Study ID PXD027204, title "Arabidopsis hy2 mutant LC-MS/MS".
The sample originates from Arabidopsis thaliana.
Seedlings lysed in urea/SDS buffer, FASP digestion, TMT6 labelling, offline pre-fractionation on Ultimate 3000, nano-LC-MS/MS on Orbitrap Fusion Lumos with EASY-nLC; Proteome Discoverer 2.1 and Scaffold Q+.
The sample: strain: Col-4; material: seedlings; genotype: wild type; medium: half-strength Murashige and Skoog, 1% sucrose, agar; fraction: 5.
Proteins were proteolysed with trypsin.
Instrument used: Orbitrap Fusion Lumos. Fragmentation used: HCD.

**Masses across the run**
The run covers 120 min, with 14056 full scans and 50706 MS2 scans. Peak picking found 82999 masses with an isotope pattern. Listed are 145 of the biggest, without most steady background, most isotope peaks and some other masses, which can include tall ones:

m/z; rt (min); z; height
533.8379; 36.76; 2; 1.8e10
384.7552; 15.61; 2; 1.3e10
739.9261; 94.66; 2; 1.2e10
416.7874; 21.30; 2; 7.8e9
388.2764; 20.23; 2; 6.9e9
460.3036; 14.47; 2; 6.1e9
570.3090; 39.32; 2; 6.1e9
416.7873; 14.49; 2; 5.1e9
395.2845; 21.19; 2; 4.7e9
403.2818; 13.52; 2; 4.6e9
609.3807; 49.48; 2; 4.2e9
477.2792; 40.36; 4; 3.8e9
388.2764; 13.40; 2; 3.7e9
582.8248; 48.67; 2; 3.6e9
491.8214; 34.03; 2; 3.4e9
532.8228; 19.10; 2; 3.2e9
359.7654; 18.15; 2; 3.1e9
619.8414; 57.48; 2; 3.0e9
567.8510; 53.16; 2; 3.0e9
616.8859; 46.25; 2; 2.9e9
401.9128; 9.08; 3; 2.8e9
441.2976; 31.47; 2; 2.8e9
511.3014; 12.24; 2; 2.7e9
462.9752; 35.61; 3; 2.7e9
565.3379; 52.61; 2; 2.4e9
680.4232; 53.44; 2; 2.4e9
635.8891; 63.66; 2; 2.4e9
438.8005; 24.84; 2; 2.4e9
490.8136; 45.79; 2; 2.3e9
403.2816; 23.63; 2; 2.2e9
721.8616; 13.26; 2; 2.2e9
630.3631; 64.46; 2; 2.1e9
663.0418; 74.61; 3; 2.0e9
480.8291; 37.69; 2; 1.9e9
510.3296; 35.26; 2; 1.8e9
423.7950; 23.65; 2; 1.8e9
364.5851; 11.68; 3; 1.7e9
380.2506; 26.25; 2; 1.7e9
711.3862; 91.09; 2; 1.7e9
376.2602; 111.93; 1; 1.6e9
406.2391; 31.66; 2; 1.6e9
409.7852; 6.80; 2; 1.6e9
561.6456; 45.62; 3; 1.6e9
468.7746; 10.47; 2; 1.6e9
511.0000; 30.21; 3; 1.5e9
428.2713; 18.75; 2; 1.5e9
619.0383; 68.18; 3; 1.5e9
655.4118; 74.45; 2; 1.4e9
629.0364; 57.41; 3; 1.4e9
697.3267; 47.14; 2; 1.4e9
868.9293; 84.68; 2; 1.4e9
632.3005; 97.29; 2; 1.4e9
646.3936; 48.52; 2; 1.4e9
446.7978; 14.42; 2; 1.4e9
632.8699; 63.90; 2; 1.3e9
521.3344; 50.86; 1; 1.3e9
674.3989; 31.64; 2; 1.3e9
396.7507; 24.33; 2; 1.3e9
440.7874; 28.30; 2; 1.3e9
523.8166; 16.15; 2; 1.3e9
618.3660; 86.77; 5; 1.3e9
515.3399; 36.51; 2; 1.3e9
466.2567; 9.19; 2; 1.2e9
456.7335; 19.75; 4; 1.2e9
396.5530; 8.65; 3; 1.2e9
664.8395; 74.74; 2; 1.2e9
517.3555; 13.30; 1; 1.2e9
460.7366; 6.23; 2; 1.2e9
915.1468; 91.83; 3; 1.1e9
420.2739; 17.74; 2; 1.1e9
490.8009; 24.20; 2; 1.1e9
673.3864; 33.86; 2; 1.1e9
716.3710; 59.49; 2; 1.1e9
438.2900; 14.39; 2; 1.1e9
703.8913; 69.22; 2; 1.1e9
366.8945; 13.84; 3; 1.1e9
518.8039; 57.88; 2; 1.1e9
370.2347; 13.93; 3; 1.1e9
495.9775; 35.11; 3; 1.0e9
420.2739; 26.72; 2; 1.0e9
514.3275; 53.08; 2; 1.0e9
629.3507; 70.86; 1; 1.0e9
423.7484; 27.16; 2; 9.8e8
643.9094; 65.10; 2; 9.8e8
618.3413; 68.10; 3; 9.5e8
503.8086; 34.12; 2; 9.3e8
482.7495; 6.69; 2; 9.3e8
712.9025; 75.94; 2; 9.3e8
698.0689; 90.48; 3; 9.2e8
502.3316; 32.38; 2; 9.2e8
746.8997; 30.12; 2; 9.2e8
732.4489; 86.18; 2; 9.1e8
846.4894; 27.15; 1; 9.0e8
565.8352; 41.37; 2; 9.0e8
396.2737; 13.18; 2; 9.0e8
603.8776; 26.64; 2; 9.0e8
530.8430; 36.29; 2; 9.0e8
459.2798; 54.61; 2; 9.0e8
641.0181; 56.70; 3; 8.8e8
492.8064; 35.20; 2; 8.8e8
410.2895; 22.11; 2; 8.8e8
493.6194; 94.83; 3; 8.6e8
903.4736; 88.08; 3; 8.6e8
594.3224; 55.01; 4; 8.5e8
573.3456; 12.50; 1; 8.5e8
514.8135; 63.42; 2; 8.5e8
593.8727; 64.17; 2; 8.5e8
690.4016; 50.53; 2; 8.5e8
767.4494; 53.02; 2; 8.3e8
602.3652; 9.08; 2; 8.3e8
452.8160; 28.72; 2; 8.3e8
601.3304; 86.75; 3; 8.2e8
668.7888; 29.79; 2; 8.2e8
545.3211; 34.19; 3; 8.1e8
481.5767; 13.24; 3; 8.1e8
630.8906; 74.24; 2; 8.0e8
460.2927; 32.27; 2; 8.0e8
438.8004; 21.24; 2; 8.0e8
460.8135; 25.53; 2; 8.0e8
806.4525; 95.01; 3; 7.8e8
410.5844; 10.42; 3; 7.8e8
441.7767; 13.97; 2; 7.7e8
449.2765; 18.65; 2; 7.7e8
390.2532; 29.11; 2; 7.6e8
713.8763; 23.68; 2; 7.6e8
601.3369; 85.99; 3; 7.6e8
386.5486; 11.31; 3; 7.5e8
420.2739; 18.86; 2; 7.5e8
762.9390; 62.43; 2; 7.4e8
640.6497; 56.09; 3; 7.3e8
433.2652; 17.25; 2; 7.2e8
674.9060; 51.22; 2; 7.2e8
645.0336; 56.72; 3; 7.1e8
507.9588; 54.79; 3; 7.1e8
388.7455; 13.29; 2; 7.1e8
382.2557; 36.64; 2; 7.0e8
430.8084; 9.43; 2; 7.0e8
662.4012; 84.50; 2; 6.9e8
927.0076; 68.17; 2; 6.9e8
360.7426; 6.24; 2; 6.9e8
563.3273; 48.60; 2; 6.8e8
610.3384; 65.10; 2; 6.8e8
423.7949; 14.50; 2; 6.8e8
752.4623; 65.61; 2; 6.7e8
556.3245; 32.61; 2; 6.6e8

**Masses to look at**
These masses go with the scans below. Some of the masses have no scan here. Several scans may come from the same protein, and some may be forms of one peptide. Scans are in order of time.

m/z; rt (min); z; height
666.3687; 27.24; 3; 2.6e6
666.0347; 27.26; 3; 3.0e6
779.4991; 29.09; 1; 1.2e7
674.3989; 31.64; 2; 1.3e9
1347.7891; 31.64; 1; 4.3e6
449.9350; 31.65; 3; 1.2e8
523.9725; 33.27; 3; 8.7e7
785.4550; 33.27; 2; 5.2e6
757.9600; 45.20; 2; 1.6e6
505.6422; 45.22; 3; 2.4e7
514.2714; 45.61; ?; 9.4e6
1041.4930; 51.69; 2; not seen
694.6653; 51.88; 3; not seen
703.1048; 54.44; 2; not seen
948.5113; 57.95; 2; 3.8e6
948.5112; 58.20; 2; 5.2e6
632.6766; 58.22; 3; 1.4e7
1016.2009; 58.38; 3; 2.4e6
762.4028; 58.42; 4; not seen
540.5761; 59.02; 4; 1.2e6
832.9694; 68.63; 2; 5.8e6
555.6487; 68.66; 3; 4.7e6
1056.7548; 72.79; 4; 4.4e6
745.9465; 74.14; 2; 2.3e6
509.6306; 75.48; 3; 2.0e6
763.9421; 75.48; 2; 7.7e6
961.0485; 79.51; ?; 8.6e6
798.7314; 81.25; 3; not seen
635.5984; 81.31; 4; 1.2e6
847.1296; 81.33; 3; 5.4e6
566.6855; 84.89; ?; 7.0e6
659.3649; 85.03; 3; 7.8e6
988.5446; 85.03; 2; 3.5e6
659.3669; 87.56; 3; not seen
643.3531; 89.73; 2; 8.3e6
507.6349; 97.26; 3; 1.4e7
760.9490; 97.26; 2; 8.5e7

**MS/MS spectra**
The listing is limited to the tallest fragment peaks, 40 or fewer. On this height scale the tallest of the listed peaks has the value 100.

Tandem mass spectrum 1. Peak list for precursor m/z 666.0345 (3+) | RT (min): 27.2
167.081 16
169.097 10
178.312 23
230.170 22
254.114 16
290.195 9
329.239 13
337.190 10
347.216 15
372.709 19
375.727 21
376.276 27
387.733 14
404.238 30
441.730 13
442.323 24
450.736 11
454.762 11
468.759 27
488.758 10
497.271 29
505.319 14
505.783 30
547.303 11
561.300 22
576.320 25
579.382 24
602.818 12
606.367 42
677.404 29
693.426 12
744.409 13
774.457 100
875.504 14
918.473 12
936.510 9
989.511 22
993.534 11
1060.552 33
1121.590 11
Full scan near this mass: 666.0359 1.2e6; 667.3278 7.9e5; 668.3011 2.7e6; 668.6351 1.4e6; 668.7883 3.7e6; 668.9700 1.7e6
What each peak is:
mz,ion
376.276,y1 +K(tmt)
505.319,y2 +E
606.367,y3 +T
677.404,y4 +A
774.457,y5 +P
387.733,y5++
875.504,y6 +T
329.239,b1 +(tmt)-V
442.323,b2 +I
579.382,b3 +H
290.195,b3++
693.426,b4 +N
347.216,b4++
375.727,b5++ +G
404.238,b6++ +G
936.510,b7 +E
468.759,b7++
993.534,b8 +G
497.271,b8++
1121.590,b9 +Q
561.300,b9++
488.758,b8-NH3++
602.818,b10-H2O++
169.097,int. PA
230.170,intact tag
Interpretation: (tmt)-VIHNGGEGQTPATEK(tmt)
P(correct): 0.99

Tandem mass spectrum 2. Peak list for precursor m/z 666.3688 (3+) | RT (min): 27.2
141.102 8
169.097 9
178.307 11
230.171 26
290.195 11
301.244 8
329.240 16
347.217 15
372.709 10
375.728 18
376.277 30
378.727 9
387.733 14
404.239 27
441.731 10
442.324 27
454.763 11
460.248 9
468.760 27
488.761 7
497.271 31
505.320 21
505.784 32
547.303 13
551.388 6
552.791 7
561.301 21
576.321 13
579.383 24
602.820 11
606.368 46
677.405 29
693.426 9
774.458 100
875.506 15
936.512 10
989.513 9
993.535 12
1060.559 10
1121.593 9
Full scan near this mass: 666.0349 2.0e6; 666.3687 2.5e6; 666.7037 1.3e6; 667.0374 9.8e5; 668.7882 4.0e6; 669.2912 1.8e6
What each peak is:
mz,ion
376.277,y1 +K(tmt)
505.320,y2 +E
606.368,y3 +T
677.405,y4 +A
774.458,y5 +P
387.733,y5++
875.506,y6 +T
329.240,b1 +(tmt)-V
442.324,b2 +I
579.383,b3 +H
290.195,b3++
693.426,b4 +N
347.217,b4++
375.728,b5++ +G
404.239,b6++ +G
936.512,b7 +E
468.760,b7++
993.535,b8 +G
497.271,b8++
1121.593,b9 +Q
561.301,b9++
378.727,y5-H2O++
460.248,b7-NH3++
488.761,b8-NH3++
552.791,b9-NH3++
602.820,b10-H2O++
301.244,a1
551.388,a3
141.102,int. PA-CO
169.097,int. PA
230.171,intact tag
Interpretation: (tmt)-VIHNGGEGQTPATEK(tmt) at M+1
P(correct): 0.99

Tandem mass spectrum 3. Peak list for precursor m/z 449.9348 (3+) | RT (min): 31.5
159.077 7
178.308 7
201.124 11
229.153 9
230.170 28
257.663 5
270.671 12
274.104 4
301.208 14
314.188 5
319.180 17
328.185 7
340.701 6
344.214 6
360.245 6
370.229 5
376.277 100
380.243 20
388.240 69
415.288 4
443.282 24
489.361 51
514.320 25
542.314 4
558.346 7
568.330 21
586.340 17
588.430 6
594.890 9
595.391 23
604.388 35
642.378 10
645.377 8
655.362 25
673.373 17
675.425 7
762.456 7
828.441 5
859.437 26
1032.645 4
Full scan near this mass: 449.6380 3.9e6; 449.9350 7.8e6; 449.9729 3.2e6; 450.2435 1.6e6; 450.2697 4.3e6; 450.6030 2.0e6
What each peak is:
mz,ion
376.277,y1 +K(tmt)
489.361,y2 +I
604.388,y3 +D
675.425,y4 +A
762.456,y5 +S
301.208,b1 +(tmt)-A
388.240,b2 +S
586.340,b4 +PT
673.373,b5 +S
859.437,b7 +AD
370.229,b2-H2O
568.330,b4-H2O
655.362,b5-H2O
360.245,a2
558.346,a4
645.377,a5
159.077,int. SA
274.104,int. SAD
230.170,intact tag
Interpretation: (tmt)-ASPTSADIK(tmt)
P(correct): 0.99

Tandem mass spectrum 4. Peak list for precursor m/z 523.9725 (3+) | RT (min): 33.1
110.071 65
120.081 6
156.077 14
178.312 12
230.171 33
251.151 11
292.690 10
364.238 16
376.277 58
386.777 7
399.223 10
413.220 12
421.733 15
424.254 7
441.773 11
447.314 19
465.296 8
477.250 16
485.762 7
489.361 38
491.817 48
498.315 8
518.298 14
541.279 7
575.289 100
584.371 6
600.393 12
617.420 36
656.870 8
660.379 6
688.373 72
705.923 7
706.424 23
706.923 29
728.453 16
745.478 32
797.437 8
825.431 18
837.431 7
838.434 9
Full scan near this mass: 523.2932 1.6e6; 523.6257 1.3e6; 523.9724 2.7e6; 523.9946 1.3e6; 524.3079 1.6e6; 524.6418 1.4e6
What each peak is:
mz,ion
376.277,y1 +K(tmt)
489.361,y2 +L
617.420,y3 +Q
745.478,y4 +Q
441.773,y5++ +H
498.315,y6++ +L
575.289,b3 +(tmt)-TED
688.373,b4 +L
825.431,b5 +H
413.220,b5++
477.250,b6++ +Q
541.279,b7++ +Q
600.393,y3-NH3
728.453,y4-NH3
660.379,a4
797.437,a5
518.298,precursor-NH3+++
251.151,int. LH
110.071,H immonium
230.171,intact tag
Interpretation: (tmt)-TEDLHQQLK(tmt)
P(correct): 0.99

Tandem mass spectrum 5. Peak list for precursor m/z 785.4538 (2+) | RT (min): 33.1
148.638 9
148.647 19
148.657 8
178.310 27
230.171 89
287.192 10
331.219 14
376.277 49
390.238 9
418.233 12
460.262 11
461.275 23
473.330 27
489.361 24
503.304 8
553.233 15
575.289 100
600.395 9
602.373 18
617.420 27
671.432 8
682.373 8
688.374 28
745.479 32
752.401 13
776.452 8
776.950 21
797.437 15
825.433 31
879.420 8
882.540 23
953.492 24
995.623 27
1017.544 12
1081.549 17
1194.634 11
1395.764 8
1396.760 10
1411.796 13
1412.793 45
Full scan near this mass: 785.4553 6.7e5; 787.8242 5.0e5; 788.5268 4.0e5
Same neutral mass as scan 4, at another charge and at about the same time. Shared peaks include that scan's b3, b4, b5, y1, y2, y3 and y4.
What each peak is:
mz,ion
376.277,y1 +K(tmt)
489.361,y2 +L
617.420,y3 +Q
745.479,y4 +Q
882.540,y5 +H
995.623,y6 +L
331.219,b1 +(tmt)-T
460.262,b2 +E
575.289,b3 +D
688.374,b4 +L
825.433,b5 +H
953.492,b6 +Q
1081.549,b7 +Q
1194.634,b8 +L
600.395,y3-NH3
797.437,a5
776.452,precursor-H2O++
776.950,precursor-NH3++
230.171,intact tag
Interpretation: (tmt)-TEDLHQQLK(tmt)
P(correct): 0.99

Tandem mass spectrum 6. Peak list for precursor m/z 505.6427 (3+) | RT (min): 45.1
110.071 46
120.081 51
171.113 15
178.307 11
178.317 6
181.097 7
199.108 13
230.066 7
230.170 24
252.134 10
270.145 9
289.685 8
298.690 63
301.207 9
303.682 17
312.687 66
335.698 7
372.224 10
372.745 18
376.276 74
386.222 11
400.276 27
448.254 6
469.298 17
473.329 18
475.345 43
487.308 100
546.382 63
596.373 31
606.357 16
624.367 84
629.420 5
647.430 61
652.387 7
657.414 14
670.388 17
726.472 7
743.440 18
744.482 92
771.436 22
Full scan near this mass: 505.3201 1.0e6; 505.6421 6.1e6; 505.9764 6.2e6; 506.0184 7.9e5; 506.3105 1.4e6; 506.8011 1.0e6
What each peak is:
mz,ion
376.276,y1 +K(tmt)
475.345,y2 +V
546.382,y3 +A
647.430,y4 +T
744.482,y5 +P
372.745,y5++
301.207,b1 +(tmt)-A
400.276,b2 +V
487.308,b3 +S
624.367,b4 +H
312.687,b4++
771.436,b5 +F
386.222,b5++
629.420,y4-H2O
726.472,y5-H2O
469.298,b3-H2O
606.357,b4-H2O
303.682,b4-H2O++
596.373,a4
743.440,a5
171.113,int. AV
181.097,int. PT-H2O
199.108,int. PT
252.134,int. PTA-H2O
270.145,int. PTA
110.071,H immonium
120.081,F immonium
230.170,intact tag
Interpretation: (tmt)-AVSHFPTAVK(tmt)
P(correct): 0.99

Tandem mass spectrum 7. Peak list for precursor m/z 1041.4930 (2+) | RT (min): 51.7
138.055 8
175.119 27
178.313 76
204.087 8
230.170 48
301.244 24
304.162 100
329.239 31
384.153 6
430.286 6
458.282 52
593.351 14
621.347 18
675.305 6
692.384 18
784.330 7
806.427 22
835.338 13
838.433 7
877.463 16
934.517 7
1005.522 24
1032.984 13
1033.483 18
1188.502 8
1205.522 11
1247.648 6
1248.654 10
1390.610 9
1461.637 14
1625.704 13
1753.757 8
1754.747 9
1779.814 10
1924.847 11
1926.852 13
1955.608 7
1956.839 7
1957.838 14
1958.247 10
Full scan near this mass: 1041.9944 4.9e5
What each peak is:
mz,ion
175.119,y1 +R
304.162,y2 +E
675.305,y6
835.338,y7 +C(cam)
1205.522,y10 +QLE
1390.610,y12 +NA
1461.637,y13 +A
1753.757,y15 +EY
329.239,b1 +(tmt)-V
458.282,b2 +E
621.347,b3 +Y
692.384,b4 +A
806.427,b5 +N
877.463,b6 +A
1005.522,b7 +Q
1247.648,b9 +LE
1188.502,y10-NH3
301.244,a1
430.286,a2
593.351,a3
1032.984,precursor-NH3++
230.170,intact tag
1033.483,precursor-NH3++ 13C
1754.747,y15 13C
Interpretation: (tmt)-VEYANAQLEC(cam)NAADER
P(correct): 0.99

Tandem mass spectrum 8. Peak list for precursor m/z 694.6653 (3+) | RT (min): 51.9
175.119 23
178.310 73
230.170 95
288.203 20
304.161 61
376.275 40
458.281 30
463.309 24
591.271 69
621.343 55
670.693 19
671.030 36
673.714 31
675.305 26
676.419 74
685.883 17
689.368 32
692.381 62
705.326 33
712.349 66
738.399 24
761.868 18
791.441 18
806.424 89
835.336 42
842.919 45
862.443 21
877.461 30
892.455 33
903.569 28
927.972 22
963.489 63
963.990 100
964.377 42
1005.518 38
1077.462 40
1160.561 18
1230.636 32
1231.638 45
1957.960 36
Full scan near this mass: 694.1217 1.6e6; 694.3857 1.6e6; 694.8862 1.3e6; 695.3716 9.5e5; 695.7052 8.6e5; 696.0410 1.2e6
Same neutral mass as scan 7, at another charge and at about the same time. Shared peaks include scan 7's b4, b5, b6, b7, y1, y2, y6 and y7.
What each peak is:
mz,ion
175.119,y1 +R
304.161,y2 +E
675.305,y6
835.336,y7 +C(cam)
964.377,y8 +E
1077.462,y9 +L
458.281,b2 +(tmt)-VE
621.343,b3 +Y
692.381,b4 +A
806.424,b5 +N
877.461,b6 +A
1005.518,b7 +Q
230.170,intact tag
Interpretation: (tmt)-VEYANAQLEC(cam)NAADER
P(correct): 0.99

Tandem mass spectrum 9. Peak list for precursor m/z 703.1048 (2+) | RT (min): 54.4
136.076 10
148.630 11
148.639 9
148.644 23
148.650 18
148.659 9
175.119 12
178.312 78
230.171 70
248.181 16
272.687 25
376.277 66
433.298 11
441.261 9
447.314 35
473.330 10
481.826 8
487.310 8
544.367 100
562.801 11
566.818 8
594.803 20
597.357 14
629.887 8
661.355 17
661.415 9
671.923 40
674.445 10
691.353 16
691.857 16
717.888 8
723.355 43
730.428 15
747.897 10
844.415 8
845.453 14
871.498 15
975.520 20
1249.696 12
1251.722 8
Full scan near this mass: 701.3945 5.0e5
What each peak is: no ion series assigned
Interpretation: no confident match

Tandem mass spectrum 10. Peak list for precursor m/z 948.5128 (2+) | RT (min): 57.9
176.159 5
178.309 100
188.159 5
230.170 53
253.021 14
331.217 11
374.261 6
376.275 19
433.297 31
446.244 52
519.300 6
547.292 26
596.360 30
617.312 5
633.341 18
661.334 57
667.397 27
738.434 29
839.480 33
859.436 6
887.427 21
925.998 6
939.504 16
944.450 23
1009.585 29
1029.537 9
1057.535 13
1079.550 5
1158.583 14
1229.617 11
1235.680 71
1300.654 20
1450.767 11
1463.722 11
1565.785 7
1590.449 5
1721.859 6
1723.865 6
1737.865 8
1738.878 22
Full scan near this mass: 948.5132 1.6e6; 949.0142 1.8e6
What each peak is:
mz,ion
376.275,y1 +K(tmt)
433.297,y2 +G
596.360,y3 +Y
667.397,y4 +A
738.434,y5 +A
839.480,y6 +T
1009.585,y8 +GL
1235.680,y10 +PE
1450.767,y12 +TN
1565.785,y13 +D
331.217,b1 +(tmt)-T
446.244,b2 +D
547.292,b3 +T
661.334,b4 +N
887.427,b6 +PE
944.450,b7 +G
1057.535,b8 +L
1158.583,b9 +T
1229.617,b10 +A
1300.654,b11 +A
1463.722,b12 +Y
519.300,a3
633.341,a4
859.436,a6
1029.537,a8
939.504,precursor-H2O++
230.170,intact tag
Interpretation: (tmt)-TDTNPEGLTAAYGK(tmt)
P(correct): 0.99

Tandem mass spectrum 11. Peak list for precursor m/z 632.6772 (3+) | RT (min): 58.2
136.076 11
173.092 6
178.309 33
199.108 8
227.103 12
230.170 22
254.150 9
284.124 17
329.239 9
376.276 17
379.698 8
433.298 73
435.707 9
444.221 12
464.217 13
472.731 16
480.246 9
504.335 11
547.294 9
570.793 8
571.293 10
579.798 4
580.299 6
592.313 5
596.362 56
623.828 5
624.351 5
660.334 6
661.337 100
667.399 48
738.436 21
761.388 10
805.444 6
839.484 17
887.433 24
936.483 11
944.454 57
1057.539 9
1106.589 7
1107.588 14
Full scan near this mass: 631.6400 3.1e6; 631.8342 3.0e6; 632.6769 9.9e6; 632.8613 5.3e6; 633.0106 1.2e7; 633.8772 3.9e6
The same neutral mass as scan 10, in a different charge state and at about the same time. Recurring here: scan 10's b7, b8, y1, y2, y3, y4, y5 and y6.
What each peak is:
mz,ion
376.276,y1 +K(tmt)
433.298,y2 +G
596.362,y3 +Y
667.399,y4 +A
738.436,y5 +A
839.484,y6 +T
547.294,b3 +(tmt)-TDT
661.337,b4 +N
887.433,b6 +PE
944.454,b7 +G
1057.539,b8 +L
173.092,int. TA
199.108,int. PE-CO
227.103,int. PE
284.124,int. PEG
136.076,Y immonium
230.170,intact tag
Interpretation: (tmt)-TDTNPEGLTAAYGK(tmt)
P(correct): 0.99

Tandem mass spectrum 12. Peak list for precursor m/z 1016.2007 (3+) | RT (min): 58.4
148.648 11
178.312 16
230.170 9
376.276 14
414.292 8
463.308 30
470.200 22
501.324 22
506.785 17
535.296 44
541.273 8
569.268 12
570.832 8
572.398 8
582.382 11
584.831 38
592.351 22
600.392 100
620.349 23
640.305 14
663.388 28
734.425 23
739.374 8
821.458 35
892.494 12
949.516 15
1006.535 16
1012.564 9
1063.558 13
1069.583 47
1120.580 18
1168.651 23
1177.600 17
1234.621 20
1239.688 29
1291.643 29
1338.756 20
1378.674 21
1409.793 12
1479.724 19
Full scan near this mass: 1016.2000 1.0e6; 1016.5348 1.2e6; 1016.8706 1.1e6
What each peak is:
mz,ion
376.276,y1 +K(tmt)
463.308,y2 +S
592.351,y3 +E
663.388,y4 +A
734.425,y5 +A
821.458,y6 +S
892.494,y7 +A
949.516,y8 +G
1006.535,y9 +G
1063.558,y10 +G
1120.580,y11 +G
1177.600,y12 +G
1234.621,y13 +G
1291.643,y14 +G
1378.674,y15 +S
1479.724,y16 +T
414.292,b2 +(tmt)-LA
501.324,b3 +S
600.392,b4 +V
1012.564,b10
1069.583,b11 +G
1168.651,b12 +V
1239.688,b13 +A
1338.756,b14 +V
1409.793,b15 +A
582.382,b4-H2O
572.398,a4
230.170,intact tag
Interpretation: (tmt)-LASVPSGGGGGVAVASATSGGGGGGGASAAESK(tmt)
P(correct): 0.99

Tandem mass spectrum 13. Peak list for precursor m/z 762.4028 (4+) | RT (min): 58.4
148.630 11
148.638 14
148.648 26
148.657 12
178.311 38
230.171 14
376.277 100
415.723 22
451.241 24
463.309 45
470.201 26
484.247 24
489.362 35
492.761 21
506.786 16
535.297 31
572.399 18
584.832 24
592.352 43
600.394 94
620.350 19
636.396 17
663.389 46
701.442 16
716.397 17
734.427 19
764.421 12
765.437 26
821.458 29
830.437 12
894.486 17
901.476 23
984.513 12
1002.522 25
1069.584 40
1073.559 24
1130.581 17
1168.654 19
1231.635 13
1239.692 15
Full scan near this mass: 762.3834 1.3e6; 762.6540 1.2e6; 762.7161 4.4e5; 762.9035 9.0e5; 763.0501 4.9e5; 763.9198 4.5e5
The same neutral mass as scan 12, in a different charge state and at about the same time. Shared peaks include scan 12's b12, b13, y1, y2, y3, y4, y5 and y6.
What each peak is:
mz,ion
376.277,y1 +K(tmt)
463.309,y2 +S
592.352,y3 +E
663.389,y4 +A
734.427,y5 +A
821.458,y6 +S
600.394,b4
1069.584,b11
1168.654,b12 +V
1239.692,b13 +A
572.399,a4
230.171,intact tag
Interpretation: (tmt)-LASVPSGGGGGVAVASATSGGGGGGGASAAESK(tmt)
P(correct): 0.90

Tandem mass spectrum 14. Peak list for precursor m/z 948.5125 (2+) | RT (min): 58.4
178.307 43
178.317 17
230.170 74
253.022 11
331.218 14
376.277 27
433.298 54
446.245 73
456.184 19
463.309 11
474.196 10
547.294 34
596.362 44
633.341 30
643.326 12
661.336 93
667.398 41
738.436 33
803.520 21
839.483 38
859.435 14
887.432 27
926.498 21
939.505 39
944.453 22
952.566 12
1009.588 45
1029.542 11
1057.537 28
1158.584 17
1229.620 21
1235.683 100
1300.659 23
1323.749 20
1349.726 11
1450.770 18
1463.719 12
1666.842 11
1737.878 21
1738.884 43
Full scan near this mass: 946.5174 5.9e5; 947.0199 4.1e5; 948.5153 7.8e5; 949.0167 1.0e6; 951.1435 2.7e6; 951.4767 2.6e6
Same precursor as scan 10. Shared peaks include that scan's y2, y3, y4, y5, y6, y8, y10 and y12.
What each peak is:
mz,ion
376.277,y1 +K(tmt)
433.298,y2 +G
596.362,y3 +Y
667.398,y4 +A
738.436,y5 +A
839.483,y6 +T
952.566,y7 +L
1009.588,y8 +G
1235.683,y10 +PE
1349.726,y11 +N
1450.770,y12 +T
331.218,b1 +(tmt)-T
446.245,b2 +D
547.294,b3 +T
661.336,b4 +N
887.432,b6 +PE
944.453,b7 +G
1057.537,b8 +L
1158.584,b9 +T
1229.620,b10 +A
1300.659,b11 +A
1463.719,b12 +Y
643.326,b4-H2O
633.341,a4
859.435,a6
1029.542,a8
939.505,precursor-H2O++
230.170,intact tag
Interpretation: (tmt)-TDTNPEGLTAAYGK(tmt)
P(correct): 0.99

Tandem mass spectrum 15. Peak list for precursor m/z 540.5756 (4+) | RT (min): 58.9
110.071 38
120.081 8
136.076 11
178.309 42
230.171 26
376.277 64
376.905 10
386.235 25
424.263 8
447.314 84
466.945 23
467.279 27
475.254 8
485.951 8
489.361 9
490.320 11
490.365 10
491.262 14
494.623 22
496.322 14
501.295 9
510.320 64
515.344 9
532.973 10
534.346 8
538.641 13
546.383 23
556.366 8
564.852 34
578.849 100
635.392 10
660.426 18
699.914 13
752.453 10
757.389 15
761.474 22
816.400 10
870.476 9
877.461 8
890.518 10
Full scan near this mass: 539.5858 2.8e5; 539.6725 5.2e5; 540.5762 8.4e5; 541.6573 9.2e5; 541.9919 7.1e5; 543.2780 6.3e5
What each peak is:
mz,ion
376.277,y1 +K(tmt)
447.314,y2 +A
546.383,y3 +V
660.426,y4 +N
761.474,y5 +T
890.518,y6 +E
510.320,b5++
578.849,b6++ +H
386.235,b6+++
635.392,b7++ +I
699.914,b8++ +E
466.945,b8+++
538.641,b10+++ +TN
110.071,H immonium
120.081,F immonium
230.171,intact tag
467.279,b8+++ 13C
Interpretation: (tmt)-K(tmt)VEGFHIETNVAK(tmt)
P(correct): 0.99

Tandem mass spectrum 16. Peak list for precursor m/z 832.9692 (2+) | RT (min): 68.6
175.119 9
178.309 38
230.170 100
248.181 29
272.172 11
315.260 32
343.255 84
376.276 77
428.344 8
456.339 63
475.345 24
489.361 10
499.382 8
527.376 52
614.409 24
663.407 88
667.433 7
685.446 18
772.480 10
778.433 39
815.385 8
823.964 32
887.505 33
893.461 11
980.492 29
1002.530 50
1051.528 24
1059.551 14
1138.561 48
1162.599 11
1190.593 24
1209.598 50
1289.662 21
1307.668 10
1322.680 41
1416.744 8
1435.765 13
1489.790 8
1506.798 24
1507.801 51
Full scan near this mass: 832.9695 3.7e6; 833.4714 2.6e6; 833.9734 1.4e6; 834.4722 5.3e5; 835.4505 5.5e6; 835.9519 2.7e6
What each peak is:
mz,ion
376.276,y1 +K(tmt)
475.345,y2 +V
663.407,y4 +GM
778.433,y5 +D
893.461,y6 +D
980.492,y7 +S
1051.528,y8 +A
1138.561,y9 +S
1209.598,y10 +A
1322.680,y11 +L
343.255,b1 +(tmt)-L
456.339,b2 +L
527.376,b3 +A
614.409,b4 +S
685.446,b5 +A
772.480,b6 +S
887.505,b7 +D
1002.530,b8 +D
1059.551,b9 +G
1190.593,b10 +M
1289.662,b11 +V
667.433,b5-H2O
315.260,a1
428.344,a2
499.382,a3
1162.599,a10
823.964,precursor-H2O++
230.170,intact tag
Interpretation: (tmt)-LLASASDDGMVK(tmt)
P(correct): 0.99

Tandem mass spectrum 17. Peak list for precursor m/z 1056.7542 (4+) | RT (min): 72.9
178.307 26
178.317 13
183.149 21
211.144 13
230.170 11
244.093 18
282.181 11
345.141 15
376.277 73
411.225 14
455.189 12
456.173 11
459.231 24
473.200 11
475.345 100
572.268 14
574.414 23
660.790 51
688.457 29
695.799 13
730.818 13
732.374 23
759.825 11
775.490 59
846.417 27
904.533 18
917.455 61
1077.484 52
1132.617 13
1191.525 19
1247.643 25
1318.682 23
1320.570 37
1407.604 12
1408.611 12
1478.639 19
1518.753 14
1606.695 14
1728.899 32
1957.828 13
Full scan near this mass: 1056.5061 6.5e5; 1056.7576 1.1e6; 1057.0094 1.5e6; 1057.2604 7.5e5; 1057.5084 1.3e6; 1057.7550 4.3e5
What each peak is:
mz,ion
376.277,y1 +K(tmt)
475.345,y2 +V
574.414,y3 +V
688.457,y4 +N
775.490,y5 +S
904.533,y6 +E
1132.617,y8 +NN
1247.643,y9 +D
1318.682,y10 +A
1518.753,y12 +AE
1728.899,y14 +PI
732.374,b6
846.417,b7 +N
917.455,b8 +A
1077.484,b9 +C(cam)
1191.525,b10 +N
1320.570,b11 +E
1407.604,b12 +S
1478.639,b13 +A
1606.695,b15 +GA
183.149,int. PI-CO
211.144,int. PI
244.093,int. NE
282.181,int. PIA
345.141,int. TQD
411.225,int. PIAE
473.200,int. QTQD
230.170,intact tag
1408.611,b12 13C
Interpretation: (tmt)-VGSGSDNAC(cam)NESAGASMVQTQDVPIAEADNNESNVVK(tmt) at M+1
P(correct): 0.95

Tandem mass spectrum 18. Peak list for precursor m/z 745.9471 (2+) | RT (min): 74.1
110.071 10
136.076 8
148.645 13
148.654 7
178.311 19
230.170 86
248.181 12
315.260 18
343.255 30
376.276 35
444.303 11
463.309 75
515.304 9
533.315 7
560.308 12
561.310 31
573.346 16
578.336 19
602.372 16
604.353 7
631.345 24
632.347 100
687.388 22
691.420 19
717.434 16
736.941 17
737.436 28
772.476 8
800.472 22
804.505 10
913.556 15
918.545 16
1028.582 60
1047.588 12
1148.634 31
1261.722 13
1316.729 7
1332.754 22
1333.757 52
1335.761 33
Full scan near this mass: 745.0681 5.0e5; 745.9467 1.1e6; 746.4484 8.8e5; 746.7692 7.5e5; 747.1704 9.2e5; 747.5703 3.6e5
What each peak is:
mz,ion
376.276,y1 +K(tmt)
463.309,y2 +S
578.336,y3 +D
691.420,y4 +L
804.505,y5 +L
918.545,y6 +N
1047.588,y7 +E
1148.634,y8 +T
343.255,b1 +(tmt)-L
444.303,b2 +T
573.346,b3 +E
687.388,b4 +N
800.472,b5 +L
913.556,b6 +L
1028.582,b7 +D
561.310,y3-NH3
315.260,a1
772.476,a5
736.941,precursor-H2O++
737.436,precursor-NH3++
230.170,intact tag
Interpretation: (tmt)-LTENLLDSK(tmt)
P(correct): 0.99

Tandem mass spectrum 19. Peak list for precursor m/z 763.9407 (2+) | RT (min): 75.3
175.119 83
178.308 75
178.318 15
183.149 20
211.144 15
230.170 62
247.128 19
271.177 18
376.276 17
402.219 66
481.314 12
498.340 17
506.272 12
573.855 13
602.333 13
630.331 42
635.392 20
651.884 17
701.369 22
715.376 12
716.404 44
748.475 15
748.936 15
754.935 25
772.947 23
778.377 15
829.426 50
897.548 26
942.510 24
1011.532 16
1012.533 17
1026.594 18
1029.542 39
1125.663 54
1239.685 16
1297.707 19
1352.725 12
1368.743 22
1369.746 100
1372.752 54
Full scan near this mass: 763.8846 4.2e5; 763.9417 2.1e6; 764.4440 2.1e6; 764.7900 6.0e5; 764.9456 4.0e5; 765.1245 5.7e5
What each peak is:
mz,ion
175.119,y1 +R
498.340,y4 +PIL
897.548,y8
1026.594,y9 +E
1125.663,y10 +V
402.219,b2 +(tmt)-GD
630.331,b4 +VE
701.369,b5 +A
829.426,b6 +Q
942.510,b7 +L
1029.542,b8 +S
1239.685,b10 +PI
271.177,y2-NH3
481.314,y4-NH3
1011.532,b8-H2O
602.333,a4
754.935,precursor-H2O++
183.149,int. PI-CO
211.144,int. PI
230.170,intact tag
1012.533,b8-H2O 13C
Interpretation: (tmt)-GDVEAQLSPILR
P(correct): 0.99

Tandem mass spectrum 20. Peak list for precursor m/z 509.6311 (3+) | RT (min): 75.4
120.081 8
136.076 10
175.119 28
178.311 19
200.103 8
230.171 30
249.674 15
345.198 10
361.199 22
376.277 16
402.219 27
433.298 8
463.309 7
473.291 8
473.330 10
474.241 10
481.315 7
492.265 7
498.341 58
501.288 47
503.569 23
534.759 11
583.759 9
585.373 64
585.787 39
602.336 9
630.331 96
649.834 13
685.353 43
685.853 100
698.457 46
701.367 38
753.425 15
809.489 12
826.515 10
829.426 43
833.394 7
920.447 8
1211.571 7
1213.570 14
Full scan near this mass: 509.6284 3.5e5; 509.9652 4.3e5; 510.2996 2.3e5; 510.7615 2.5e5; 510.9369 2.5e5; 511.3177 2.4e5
Same neutral mass as scan 19, in a different charge state and at about the same time. The peaks in common include scan 19's b2, b4, b5, b6, y1 and y4.
What each peak is:
mz,ion
175.119,y1 +R
498.341,y4 +PIL
249.674,y4++
585.373,y5 +S
698.457,y6 +L
826.515,y7 +Q
402.219,b2 +(tmt)-GD
501.288,b3 +V
630.331,b4 +E
701.367,b5 +A
829.426,b6 +Q
481.315,y4-NH3
809.489,y7-NH3
473.291,a3
602.336,a4
200.103,int. AQ
230.171,intact tag
Interpretation: (tmt)-GDVEAQLSPILR
P(correct): 0.99

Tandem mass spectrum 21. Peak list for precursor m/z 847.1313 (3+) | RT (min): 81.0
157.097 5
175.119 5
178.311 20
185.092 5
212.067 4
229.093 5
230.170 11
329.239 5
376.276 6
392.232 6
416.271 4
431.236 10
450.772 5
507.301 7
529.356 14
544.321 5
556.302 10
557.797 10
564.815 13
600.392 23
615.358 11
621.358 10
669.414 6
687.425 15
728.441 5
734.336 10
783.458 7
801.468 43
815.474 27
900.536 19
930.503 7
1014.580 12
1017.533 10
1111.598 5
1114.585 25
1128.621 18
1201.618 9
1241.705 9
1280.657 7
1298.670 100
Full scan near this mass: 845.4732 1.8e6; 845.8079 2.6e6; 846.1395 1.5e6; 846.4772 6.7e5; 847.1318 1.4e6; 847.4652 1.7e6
What each peak is:
mz,ion
175.119,y1 +R
431.236,y3 +QQ
544.321,y4 +I
615.358,y5 +A
728.441,y6 +L
815.474,y7 +S
930.503,y8 +D
1017.533,y9 +S
1114.585,y10 +P
557.797,y10++
1201.618,y11 +S
1298.670,y12 +P
329.239,b1 +(tmt)-V
416.271,b2 +S
529.356,b3 +L
600.392,b4 +A
687.425,b5 +S
801.468,b6 +N
900.536,b7 +V
1014.580,b8 +N
1128.621,b9 +N
1241.705,b10 +L
1280.657,y12-H2O
669.414,b5-H2O
783.458,b6-H2O
1111.598,b9-NH3
157.097,int. PS-CO
185.092,int. PS
229.093,int. NN
230.170,intact tag
Interpretation: (tmt)-VSLASNVNNLPSPSDSLAIQQR
P(correct): 0.99

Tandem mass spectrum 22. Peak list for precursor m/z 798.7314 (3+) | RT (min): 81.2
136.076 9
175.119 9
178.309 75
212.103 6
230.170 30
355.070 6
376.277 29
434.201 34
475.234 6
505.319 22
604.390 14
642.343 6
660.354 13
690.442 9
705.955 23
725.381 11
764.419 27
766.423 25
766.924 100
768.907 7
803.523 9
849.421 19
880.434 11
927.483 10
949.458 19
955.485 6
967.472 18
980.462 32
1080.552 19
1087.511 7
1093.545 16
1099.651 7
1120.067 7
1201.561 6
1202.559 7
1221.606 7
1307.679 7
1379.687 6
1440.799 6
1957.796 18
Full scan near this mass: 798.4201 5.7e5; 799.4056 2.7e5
What each peak is:
mz,ion
376.277,y1 +K(tmt)
505.319,y2 +E
604.390,y3 +V
764.419,y4 +C(cam)
927.483,y5 +Y
1087.511,y6 +C(cam)
1201.561,y7 +N
660.354,b4
880.434,b6 +YG
967.472,b7 +S
1080.552,b8 +L
1307.679,b10 +LN
642.343,b4-H2O
949.458,b7-H2O
136.076,Y immonium
230.170,intact tag
1202.559,y7 13C
Interpretation: (tmt)-NQSTYGSLLNC(cam)YC(cam)VEK(tmt)
P(correct): 0.99

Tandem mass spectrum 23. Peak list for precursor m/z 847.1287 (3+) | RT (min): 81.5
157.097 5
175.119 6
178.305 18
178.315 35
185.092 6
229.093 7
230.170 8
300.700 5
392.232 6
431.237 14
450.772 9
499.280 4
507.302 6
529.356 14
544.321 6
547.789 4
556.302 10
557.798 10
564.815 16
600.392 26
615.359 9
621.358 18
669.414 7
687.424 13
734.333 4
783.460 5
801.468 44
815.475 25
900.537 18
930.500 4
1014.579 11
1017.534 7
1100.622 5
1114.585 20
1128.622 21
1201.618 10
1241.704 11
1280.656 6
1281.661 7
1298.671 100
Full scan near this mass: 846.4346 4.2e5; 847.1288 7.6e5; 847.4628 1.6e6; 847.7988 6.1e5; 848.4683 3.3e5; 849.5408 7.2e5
Same precursor as scan 21. Recurring here: scan 21's y5, y7, y8, y9, y10, y10++, y11 and y12.
What each peak is:
mz,ion
175.119,y1 +R
431.237,y3 +QQ
544.321,y4 +I
615.359,y5 +A
815.475,y7 +SL
930.500,y8 +D
1017.534,y9 +S
1114.585,y10 +P
557.798,y10++
1201.618,y11 +S
1298.671,y12 +P
529.356,b3 +(tmt)-VSL
600.392,b4 +A
687.424,b5 +S
801.468,b6 +N
900.537,b7 +V
1014.579,b8 +N
1128.622,b9 +N
1241.704,b10 +L
1280.656,y12-H2O
669.414,b5-H2O
783.460,b6-H2O
1100.622,a9
157.097,int. PS-CO
185.092,int. PS
229.093,int. NN
230.170,intact tag
1281.661,y12-H2O 13C
Interpretation: (tmt)-VSLASNVNNLPSPSDSLAIQQR
P(correct): 0.99

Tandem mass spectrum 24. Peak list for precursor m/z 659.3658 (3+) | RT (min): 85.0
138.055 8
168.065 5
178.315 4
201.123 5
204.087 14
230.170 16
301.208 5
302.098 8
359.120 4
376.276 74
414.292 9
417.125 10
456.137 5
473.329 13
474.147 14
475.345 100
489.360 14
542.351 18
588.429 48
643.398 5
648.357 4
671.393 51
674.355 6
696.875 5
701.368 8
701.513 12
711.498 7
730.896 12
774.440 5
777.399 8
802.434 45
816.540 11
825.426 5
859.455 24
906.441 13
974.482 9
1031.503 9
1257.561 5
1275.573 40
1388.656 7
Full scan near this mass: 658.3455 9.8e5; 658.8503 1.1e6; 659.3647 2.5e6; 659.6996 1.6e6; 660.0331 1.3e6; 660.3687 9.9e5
What each peak is:
mz,ion
376.276,y1 +K(tmt)
475.345,y2 +V
588.429,y3 +L
701.513,y4 +L
816.540,y5 +D
301.208,b1 +(tmt)-A
414.292,b2 +L
542.351,b3 +Q
671.393,b4 +E
802.434,b5 +M
859.455,b6 +G
974.482,b7 +N(deam)
1031.503,b8 +G
1275.573,b10 +ED
1388.656,b11 +L
1257.561,b10-H2O
643.398,a4
774.440,a5
302.098,int. N(deam)GE
359.120,int. GN(deam)GE
417.125,int. N(deam)GED
230.170,intact tag
Interpretation: (tmt)-ALQEMGN(deam)GEDLLVK(tmt)
P(correct): 0.99

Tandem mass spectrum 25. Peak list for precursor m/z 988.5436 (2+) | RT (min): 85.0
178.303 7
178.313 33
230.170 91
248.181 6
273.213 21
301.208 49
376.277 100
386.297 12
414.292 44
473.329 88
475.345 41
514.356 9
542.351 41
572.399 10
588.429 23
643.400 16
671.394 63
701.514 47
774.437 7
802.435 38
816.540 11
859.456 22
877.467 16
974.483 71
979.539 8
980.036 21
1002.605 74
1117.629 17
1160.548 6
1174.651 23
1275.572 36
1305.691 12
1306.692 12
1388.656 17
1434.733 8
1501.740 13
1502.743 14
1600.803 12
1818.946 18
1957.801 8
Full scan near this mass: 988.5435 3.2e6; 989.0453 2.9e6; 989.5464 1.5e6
The same neutral mass as scan 24, in a different charge state and at about the same time. Recurring here: scan 24's b7, b10, b11, y1, y2, y3, y4 and y5.
What each peak is:
mz,ion
376.277,y1 +K(tmt)
475.345,y2 +V
588.429,y3 +L
701.514,y4 +L
816.540,y5 +D
1002.605,y7 +GE
1117.629,y8 +N(deam)
1174.651,y9 +G
1305.691,y10 +M
1434.733,y11 +E
301.208,b1 +(tmt)-A
414.292,b2 +L
542.351,b3 +Q
671.394,b4 +E
802.435,b5 +M
859.456,b6 +G
974.483,b7 +N(deam)
1160.548,b9 +GE
1275.572,b10 +D
1388.656,b11 +L
1501.740,b12 +L
1600.803,b13 +V
273.213,a1
386.297,a2
514.356,a3
643.400,a4
774.437,a5
979.539,precursor-H2O++
980.036,precursor-NH3++
230.170,intact tag
1306.692,y10 13C
1502.743,b12 13C
Interpretation: (tmt)-ALQEMGN(deam)GEDLLVK(tmt)
P(correct): 0.99

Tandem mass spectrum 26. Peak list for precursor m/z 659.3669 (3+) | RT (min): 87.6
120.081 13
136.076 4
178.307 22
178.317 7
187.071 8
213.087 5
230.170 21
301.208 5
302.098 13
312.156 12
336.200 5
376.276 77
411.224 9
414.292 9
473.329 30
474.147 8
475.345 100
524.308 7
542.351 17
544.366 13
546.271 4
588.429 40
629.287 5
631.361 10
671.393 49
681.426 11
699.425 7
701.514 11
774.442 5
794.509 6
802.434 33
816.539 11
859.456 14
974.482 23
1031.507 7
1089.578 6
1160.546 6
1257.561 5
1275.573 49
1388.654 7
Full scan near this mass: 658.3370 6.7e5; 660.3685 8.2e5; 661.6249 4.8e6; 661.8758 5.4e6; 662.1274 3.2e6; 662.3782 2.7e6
Same precursor as scan 24, but 3 min later. The peaks in common include that scan's b8, b10, b11, y1, y2, y3, y4 and y5.
What each peak is:
mz,ion
376.276,y1 +K(tmt)
475.345,y2 +V
588.429,y3 +L
701.514,y4 +L
816.539,y5 +D
301.208,b1 +(tmt)-A
414.292,b2 +L
542.351,b3 +Q
671.393,b4 +E
802.434,b5 +M
859.456,b6 +G
974.482,b7 +N(deam)
1031.507,b8 +G
1160.546,b9 +E
1275.573,b10 +D
1388.654,b11 +L
1257.561,b10-H2O
774.442,a5
187.071,int. GE
302.098,int. N(deam)GE
230.170,intact tag
Interpretation: (tmt)-ALQEMGN(deam)GEDLLVK(tmt)
P(correct): 0.99

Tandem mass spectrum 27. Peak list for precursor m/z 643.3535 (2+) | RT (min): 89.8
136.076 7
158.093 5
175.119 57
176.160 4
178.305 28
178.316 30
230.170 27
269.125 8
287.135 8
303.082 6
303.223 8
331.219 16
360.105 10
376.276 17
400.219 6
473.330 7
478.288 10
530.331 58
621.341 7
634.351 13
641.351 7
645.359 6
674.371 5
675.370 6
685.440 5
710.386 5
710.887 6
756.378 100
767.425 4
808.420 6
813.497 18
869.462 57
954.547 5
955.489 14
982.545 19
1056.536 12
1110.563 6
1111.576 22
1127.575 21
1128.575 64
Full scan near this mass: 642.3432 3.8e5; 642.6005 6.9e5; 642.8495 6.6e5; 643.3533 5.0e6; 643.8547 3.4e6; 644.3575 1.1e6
What each peak is:
mz,ion
175.119,y1 +R
530.331,y4 +LLE
645.359,y5 +D
808.420,y6 +Y
955.489,y7 +F
331.219,b1 +(tmt)-T
478.288,b2 +F
641.351,b3 +Y
756.378,b4 +D
869.462,b5 +L
982.545,b6 +L
158.093,y1-NH3
287.135,y2-NH3
400.219,y3-NH3
303.223,a1
954.547,a6
634.351,precursor-H2O++
136.076,Y immonium
230.170,intact tag
Interpretation: (tmt)-TFYDLLER
P(correct): 0.99

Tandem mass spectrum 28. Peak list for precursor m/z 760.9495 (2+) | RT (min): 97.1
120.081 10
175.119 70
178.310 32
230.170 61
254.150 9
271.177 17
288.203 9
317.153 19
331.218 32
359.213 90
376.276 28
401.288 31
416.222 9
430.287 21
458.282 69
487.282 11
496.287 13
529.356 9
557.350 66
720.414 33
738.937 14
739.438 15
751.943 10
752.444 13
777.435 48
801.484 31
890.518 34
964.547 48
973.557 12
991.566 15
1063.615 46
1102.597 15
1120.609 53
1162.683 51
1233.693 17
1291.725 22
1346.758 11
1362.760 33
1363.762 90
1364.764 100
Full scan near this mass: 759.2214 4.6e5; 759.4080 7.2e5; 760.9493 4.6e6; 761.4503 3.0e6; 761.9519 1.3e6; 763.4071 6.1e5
What each peak is:
mz,ion
175.119,y1 +R
288.203,y2 +L
401.288,y3 +I
801.484,y7
964.547,y8 +Y
1063.615,y9 +V
1162.683,y10 +V
359.213,b1 +(tmt)-E
458.282,b2 +V
557.350,b3 +V
720.414,b4 +Y
777.435,b5 +G
890.518,b6 +L
991.566,b7 +T
1120.609,b8 +E
1233.693,b9 +I
271.177,y2-NH3
973.557,b7-H2O
1102.597,b8-H2O
331.218,a1
430.287,a2
529.356,a3
751.943,precursor-H2O++
230.170,intact tag
752.444,precursor-H2O++ 13C
Interpretation: (tmt)-EVVYGLTEILR
P(correct): 0.99

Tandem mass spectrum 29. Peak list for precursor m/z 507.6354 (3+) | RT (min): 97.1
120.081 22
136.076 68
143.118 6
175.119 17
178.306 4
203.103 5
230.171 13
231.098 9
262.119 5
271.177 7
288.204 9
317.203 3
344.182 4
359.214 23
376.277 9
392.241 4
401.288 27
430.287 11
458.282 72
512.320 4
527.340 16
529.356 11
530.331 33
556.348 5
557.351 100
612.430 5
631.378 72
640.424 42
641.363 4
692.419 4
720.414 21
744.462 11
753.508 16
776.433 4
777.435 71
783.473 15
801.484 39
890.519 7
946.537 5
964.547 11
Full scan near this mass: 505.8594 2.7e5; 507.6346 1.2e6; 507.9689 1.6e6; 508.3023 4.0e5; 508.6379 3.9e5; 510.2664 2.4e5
The same neutral mass as scan 28, at another charge and at about the same time. Recurring here: that scan's b4, b5, b6, y1, y2, y3, y7 and y8.
What each peak is:
mz,ion
175.119,y1 +R
288.204,y2 +L
401.288,y3 +I
530.331,y4 +E
631.378,y5 +T
744.462,y6 +L
801.484,y7 +G
964.547,y8 +Y
359.214,b1 +(tmt)-E
458.282,b2 +V
557.351,b3 +V
720.414,b4 +Y
777.435,b5 +G
890.519,b6 +L
271.177,y2-NH3
512.320,y4-H2O
783.473,y7-H2O
392.241,y7-H2O++
946.537,y8-H2O
430.287,a2
529.356,a3
692.419,a4
203.103,int. TE-CO
231.098,int. TE
344.182,int. LTE
136.076,Y immonium
230.171,intact tag
Interpretation: (tmt)-EVVYGLTEILR
P(correct): 0.99

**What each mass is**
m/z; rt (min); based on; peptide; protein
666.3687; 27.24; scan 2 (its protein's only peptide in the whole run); (tmt)-VIHNGGEGQTPATEK(tmt) at M+1; Dentin sialophosphoprotein-like protein (Q9M1S4) (rests on one peptide)
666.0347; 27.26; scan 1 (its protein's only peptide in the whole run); (tmt)-VIHNGGEGQTPATEK(tmt); Dentin sialophosphoprotein-like protein (Q9M1S4) (rests on one peptide)
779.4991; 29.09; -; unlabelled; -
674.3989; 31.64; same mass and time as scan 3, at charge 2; (tmt)-ASPTSADIK(tmt); RPP2B
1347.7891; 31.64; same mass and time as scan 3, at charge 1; (tmt)-ASPTSADIK(tmt); RPP2B
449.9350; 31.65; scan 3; (tmt)-ASPTSADIK(tmt); RPP2B
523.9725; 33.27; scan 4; (tmt)-TEDLHQQLK(tmt); At2g19940
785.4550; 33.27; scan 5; (tmt)-TEDLHQQLK(tmt); At2g19940
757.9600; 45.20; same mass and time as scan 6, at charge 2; (tmt)-AVSHFPTAVK(tmt); Uncharacterized protein (A0A5S9UQ30)
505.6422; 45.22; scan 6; (tmt)-AVSHFPTAVK(tmt); Uncharacterized protein (A0A5S9UQ30)
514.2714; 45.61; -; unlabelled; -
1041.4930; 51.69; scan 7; (tmt)-VEYANAQLEC(cam)NAADER; BLI
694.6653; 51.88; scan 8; (tmt)-VEYANAQLEC(cam)NAADER; BLI
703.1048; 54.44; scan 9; unlabelled; -
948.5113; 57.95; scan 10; (tmt)-TDTNPEGLTAAYGK(tmt); Uncharacterized protein (A0A5S9UQ30)
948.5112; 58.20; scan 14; (tmt)-TDTNPEGLTAAYGK(tmt); Uncharacterized protein (A0A5S9UQ30)
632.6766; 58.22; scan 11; (tmt)-TDTNPEGLTAAYGK(tmt); Uncharacterized protein (A0A5S9UQ30)
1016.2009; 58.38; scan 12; (tmt)-LASVPSGGGGGVAVASATSGGGGGGGASAAESK(tmt); RPP2B
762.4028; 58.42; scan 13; (tmt)-LASVPSGGGGGVAVASATSGGGGGGGASAAESK(tmt); RPP2B
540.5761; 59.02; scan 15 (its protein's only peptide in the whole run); (tmt)-K(tmt)VEGFHIETNVAK(tmt); APUM23 (rests on one peptide)
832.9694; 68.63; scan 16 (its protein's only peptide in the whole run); (tmt)-LLASASDDGMVK(tmt); CIA1 (rests on one peptide)
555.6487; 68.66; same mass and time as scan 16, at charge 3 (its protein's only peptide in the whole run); (tmt)-LLASASDDGMVK(tmt); CIA1 (rests on one peptide)
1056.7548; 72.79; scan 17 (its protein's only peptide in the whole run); (tmt)-VGSGSDNAC(cam)NESAGASMVQTQDVPIAEADNNESNVVK(tmt) at M+1; Dentin sialophosphoprotein-like protein (Q9M1S4) (rests on one peptide)
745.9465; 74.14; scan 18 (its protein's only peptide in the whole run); (tmt)-LTENLLDSK(tmt); MAP70.3 (rests on one peptide)
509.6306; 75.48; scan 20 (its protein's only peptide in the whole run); (tmt)-GDVEAQLSPILR; hypothetical protein (A0A7G2DVW5) (rests on one peptide)
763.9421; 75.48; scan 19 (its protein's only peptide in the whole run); (tmt)-GDVEAQLSPILR; hypothetical protein (A0A7G2DVW5) (rests on one peptide)
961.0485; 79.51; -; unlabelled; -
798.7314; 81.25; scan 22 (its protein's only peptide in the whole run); (tmt)-NQSTYGSLLNC(cam)YC(cam)VEK(tmt); At4g01990 (rests on one peptide)
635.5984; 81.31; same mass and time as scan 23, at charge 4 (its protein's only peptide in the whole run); (tmt)-VSLASNVNNLPSPSDSLAIQQR; PER62 (rests on one peptide)
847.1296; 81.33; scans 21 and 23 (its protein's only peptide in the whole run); (tmt)-VSLASNVNNLPSPSDSLAIQQR; PER62 (rests on one peptide)
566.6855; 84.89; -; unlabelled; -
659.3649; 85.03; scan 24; (tmt)-ALQEMGN(deam)GEDLLVK(tmt); Uncharacterized protein (A0A5S9UQ30)
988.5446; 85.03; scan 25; (tmt)-ALQEMGN(deam)GEDLLVK(tmt); Uncharacterized protein (A0A5S9UQ30)
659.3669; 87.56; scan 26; (tmt)-ALQEMGN(deam)GEDLLVK(tmt); Uncharacterized protein (A0A5S9UQ30)
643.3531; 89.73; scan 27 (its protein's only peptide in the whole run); (tmt)-TFYDLLER; At2g47380 (or a close relative) (rests on one peptide)
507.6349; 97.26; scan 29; (tmt)-EVVYGLTEILR; At2g19940
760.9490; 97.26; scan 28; (tmt)-EVVYGLTEILR; At2g19940

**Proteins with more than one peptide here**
- Scans 1, 2 and 17: 2 peptides of Dentin sialophosphoprotein-like protein (T5N23_120, Q9M1S4). These scans cover residues 247-283 and 628-642 of its 792 residues.
- Scans 3, 12 and 13: 2 peptides of Large ribosomal subunit protein P2y (RPP2B, Q9SLF7). These scans cover residues 16-24 and 62-94 of its 115 residues.
- Scans 4, 5, 28 and 29: 2 peptides of Probable N-acetyl-gamma-glutamyl-phosphate reductase, chloroplastic (At2g19940, Q93Z70). These scans cover residues 181-191 and 311-319 of its 401 residues.
- Scans 6, 10, 11, 14, 24, 25 and 26: 3 peptides of Uncharacterized protein (C24_LOCUS1658, A0A5S9UQ30). These scans cover residues 68-81, 159-172 and 266-275 of its 648 residues.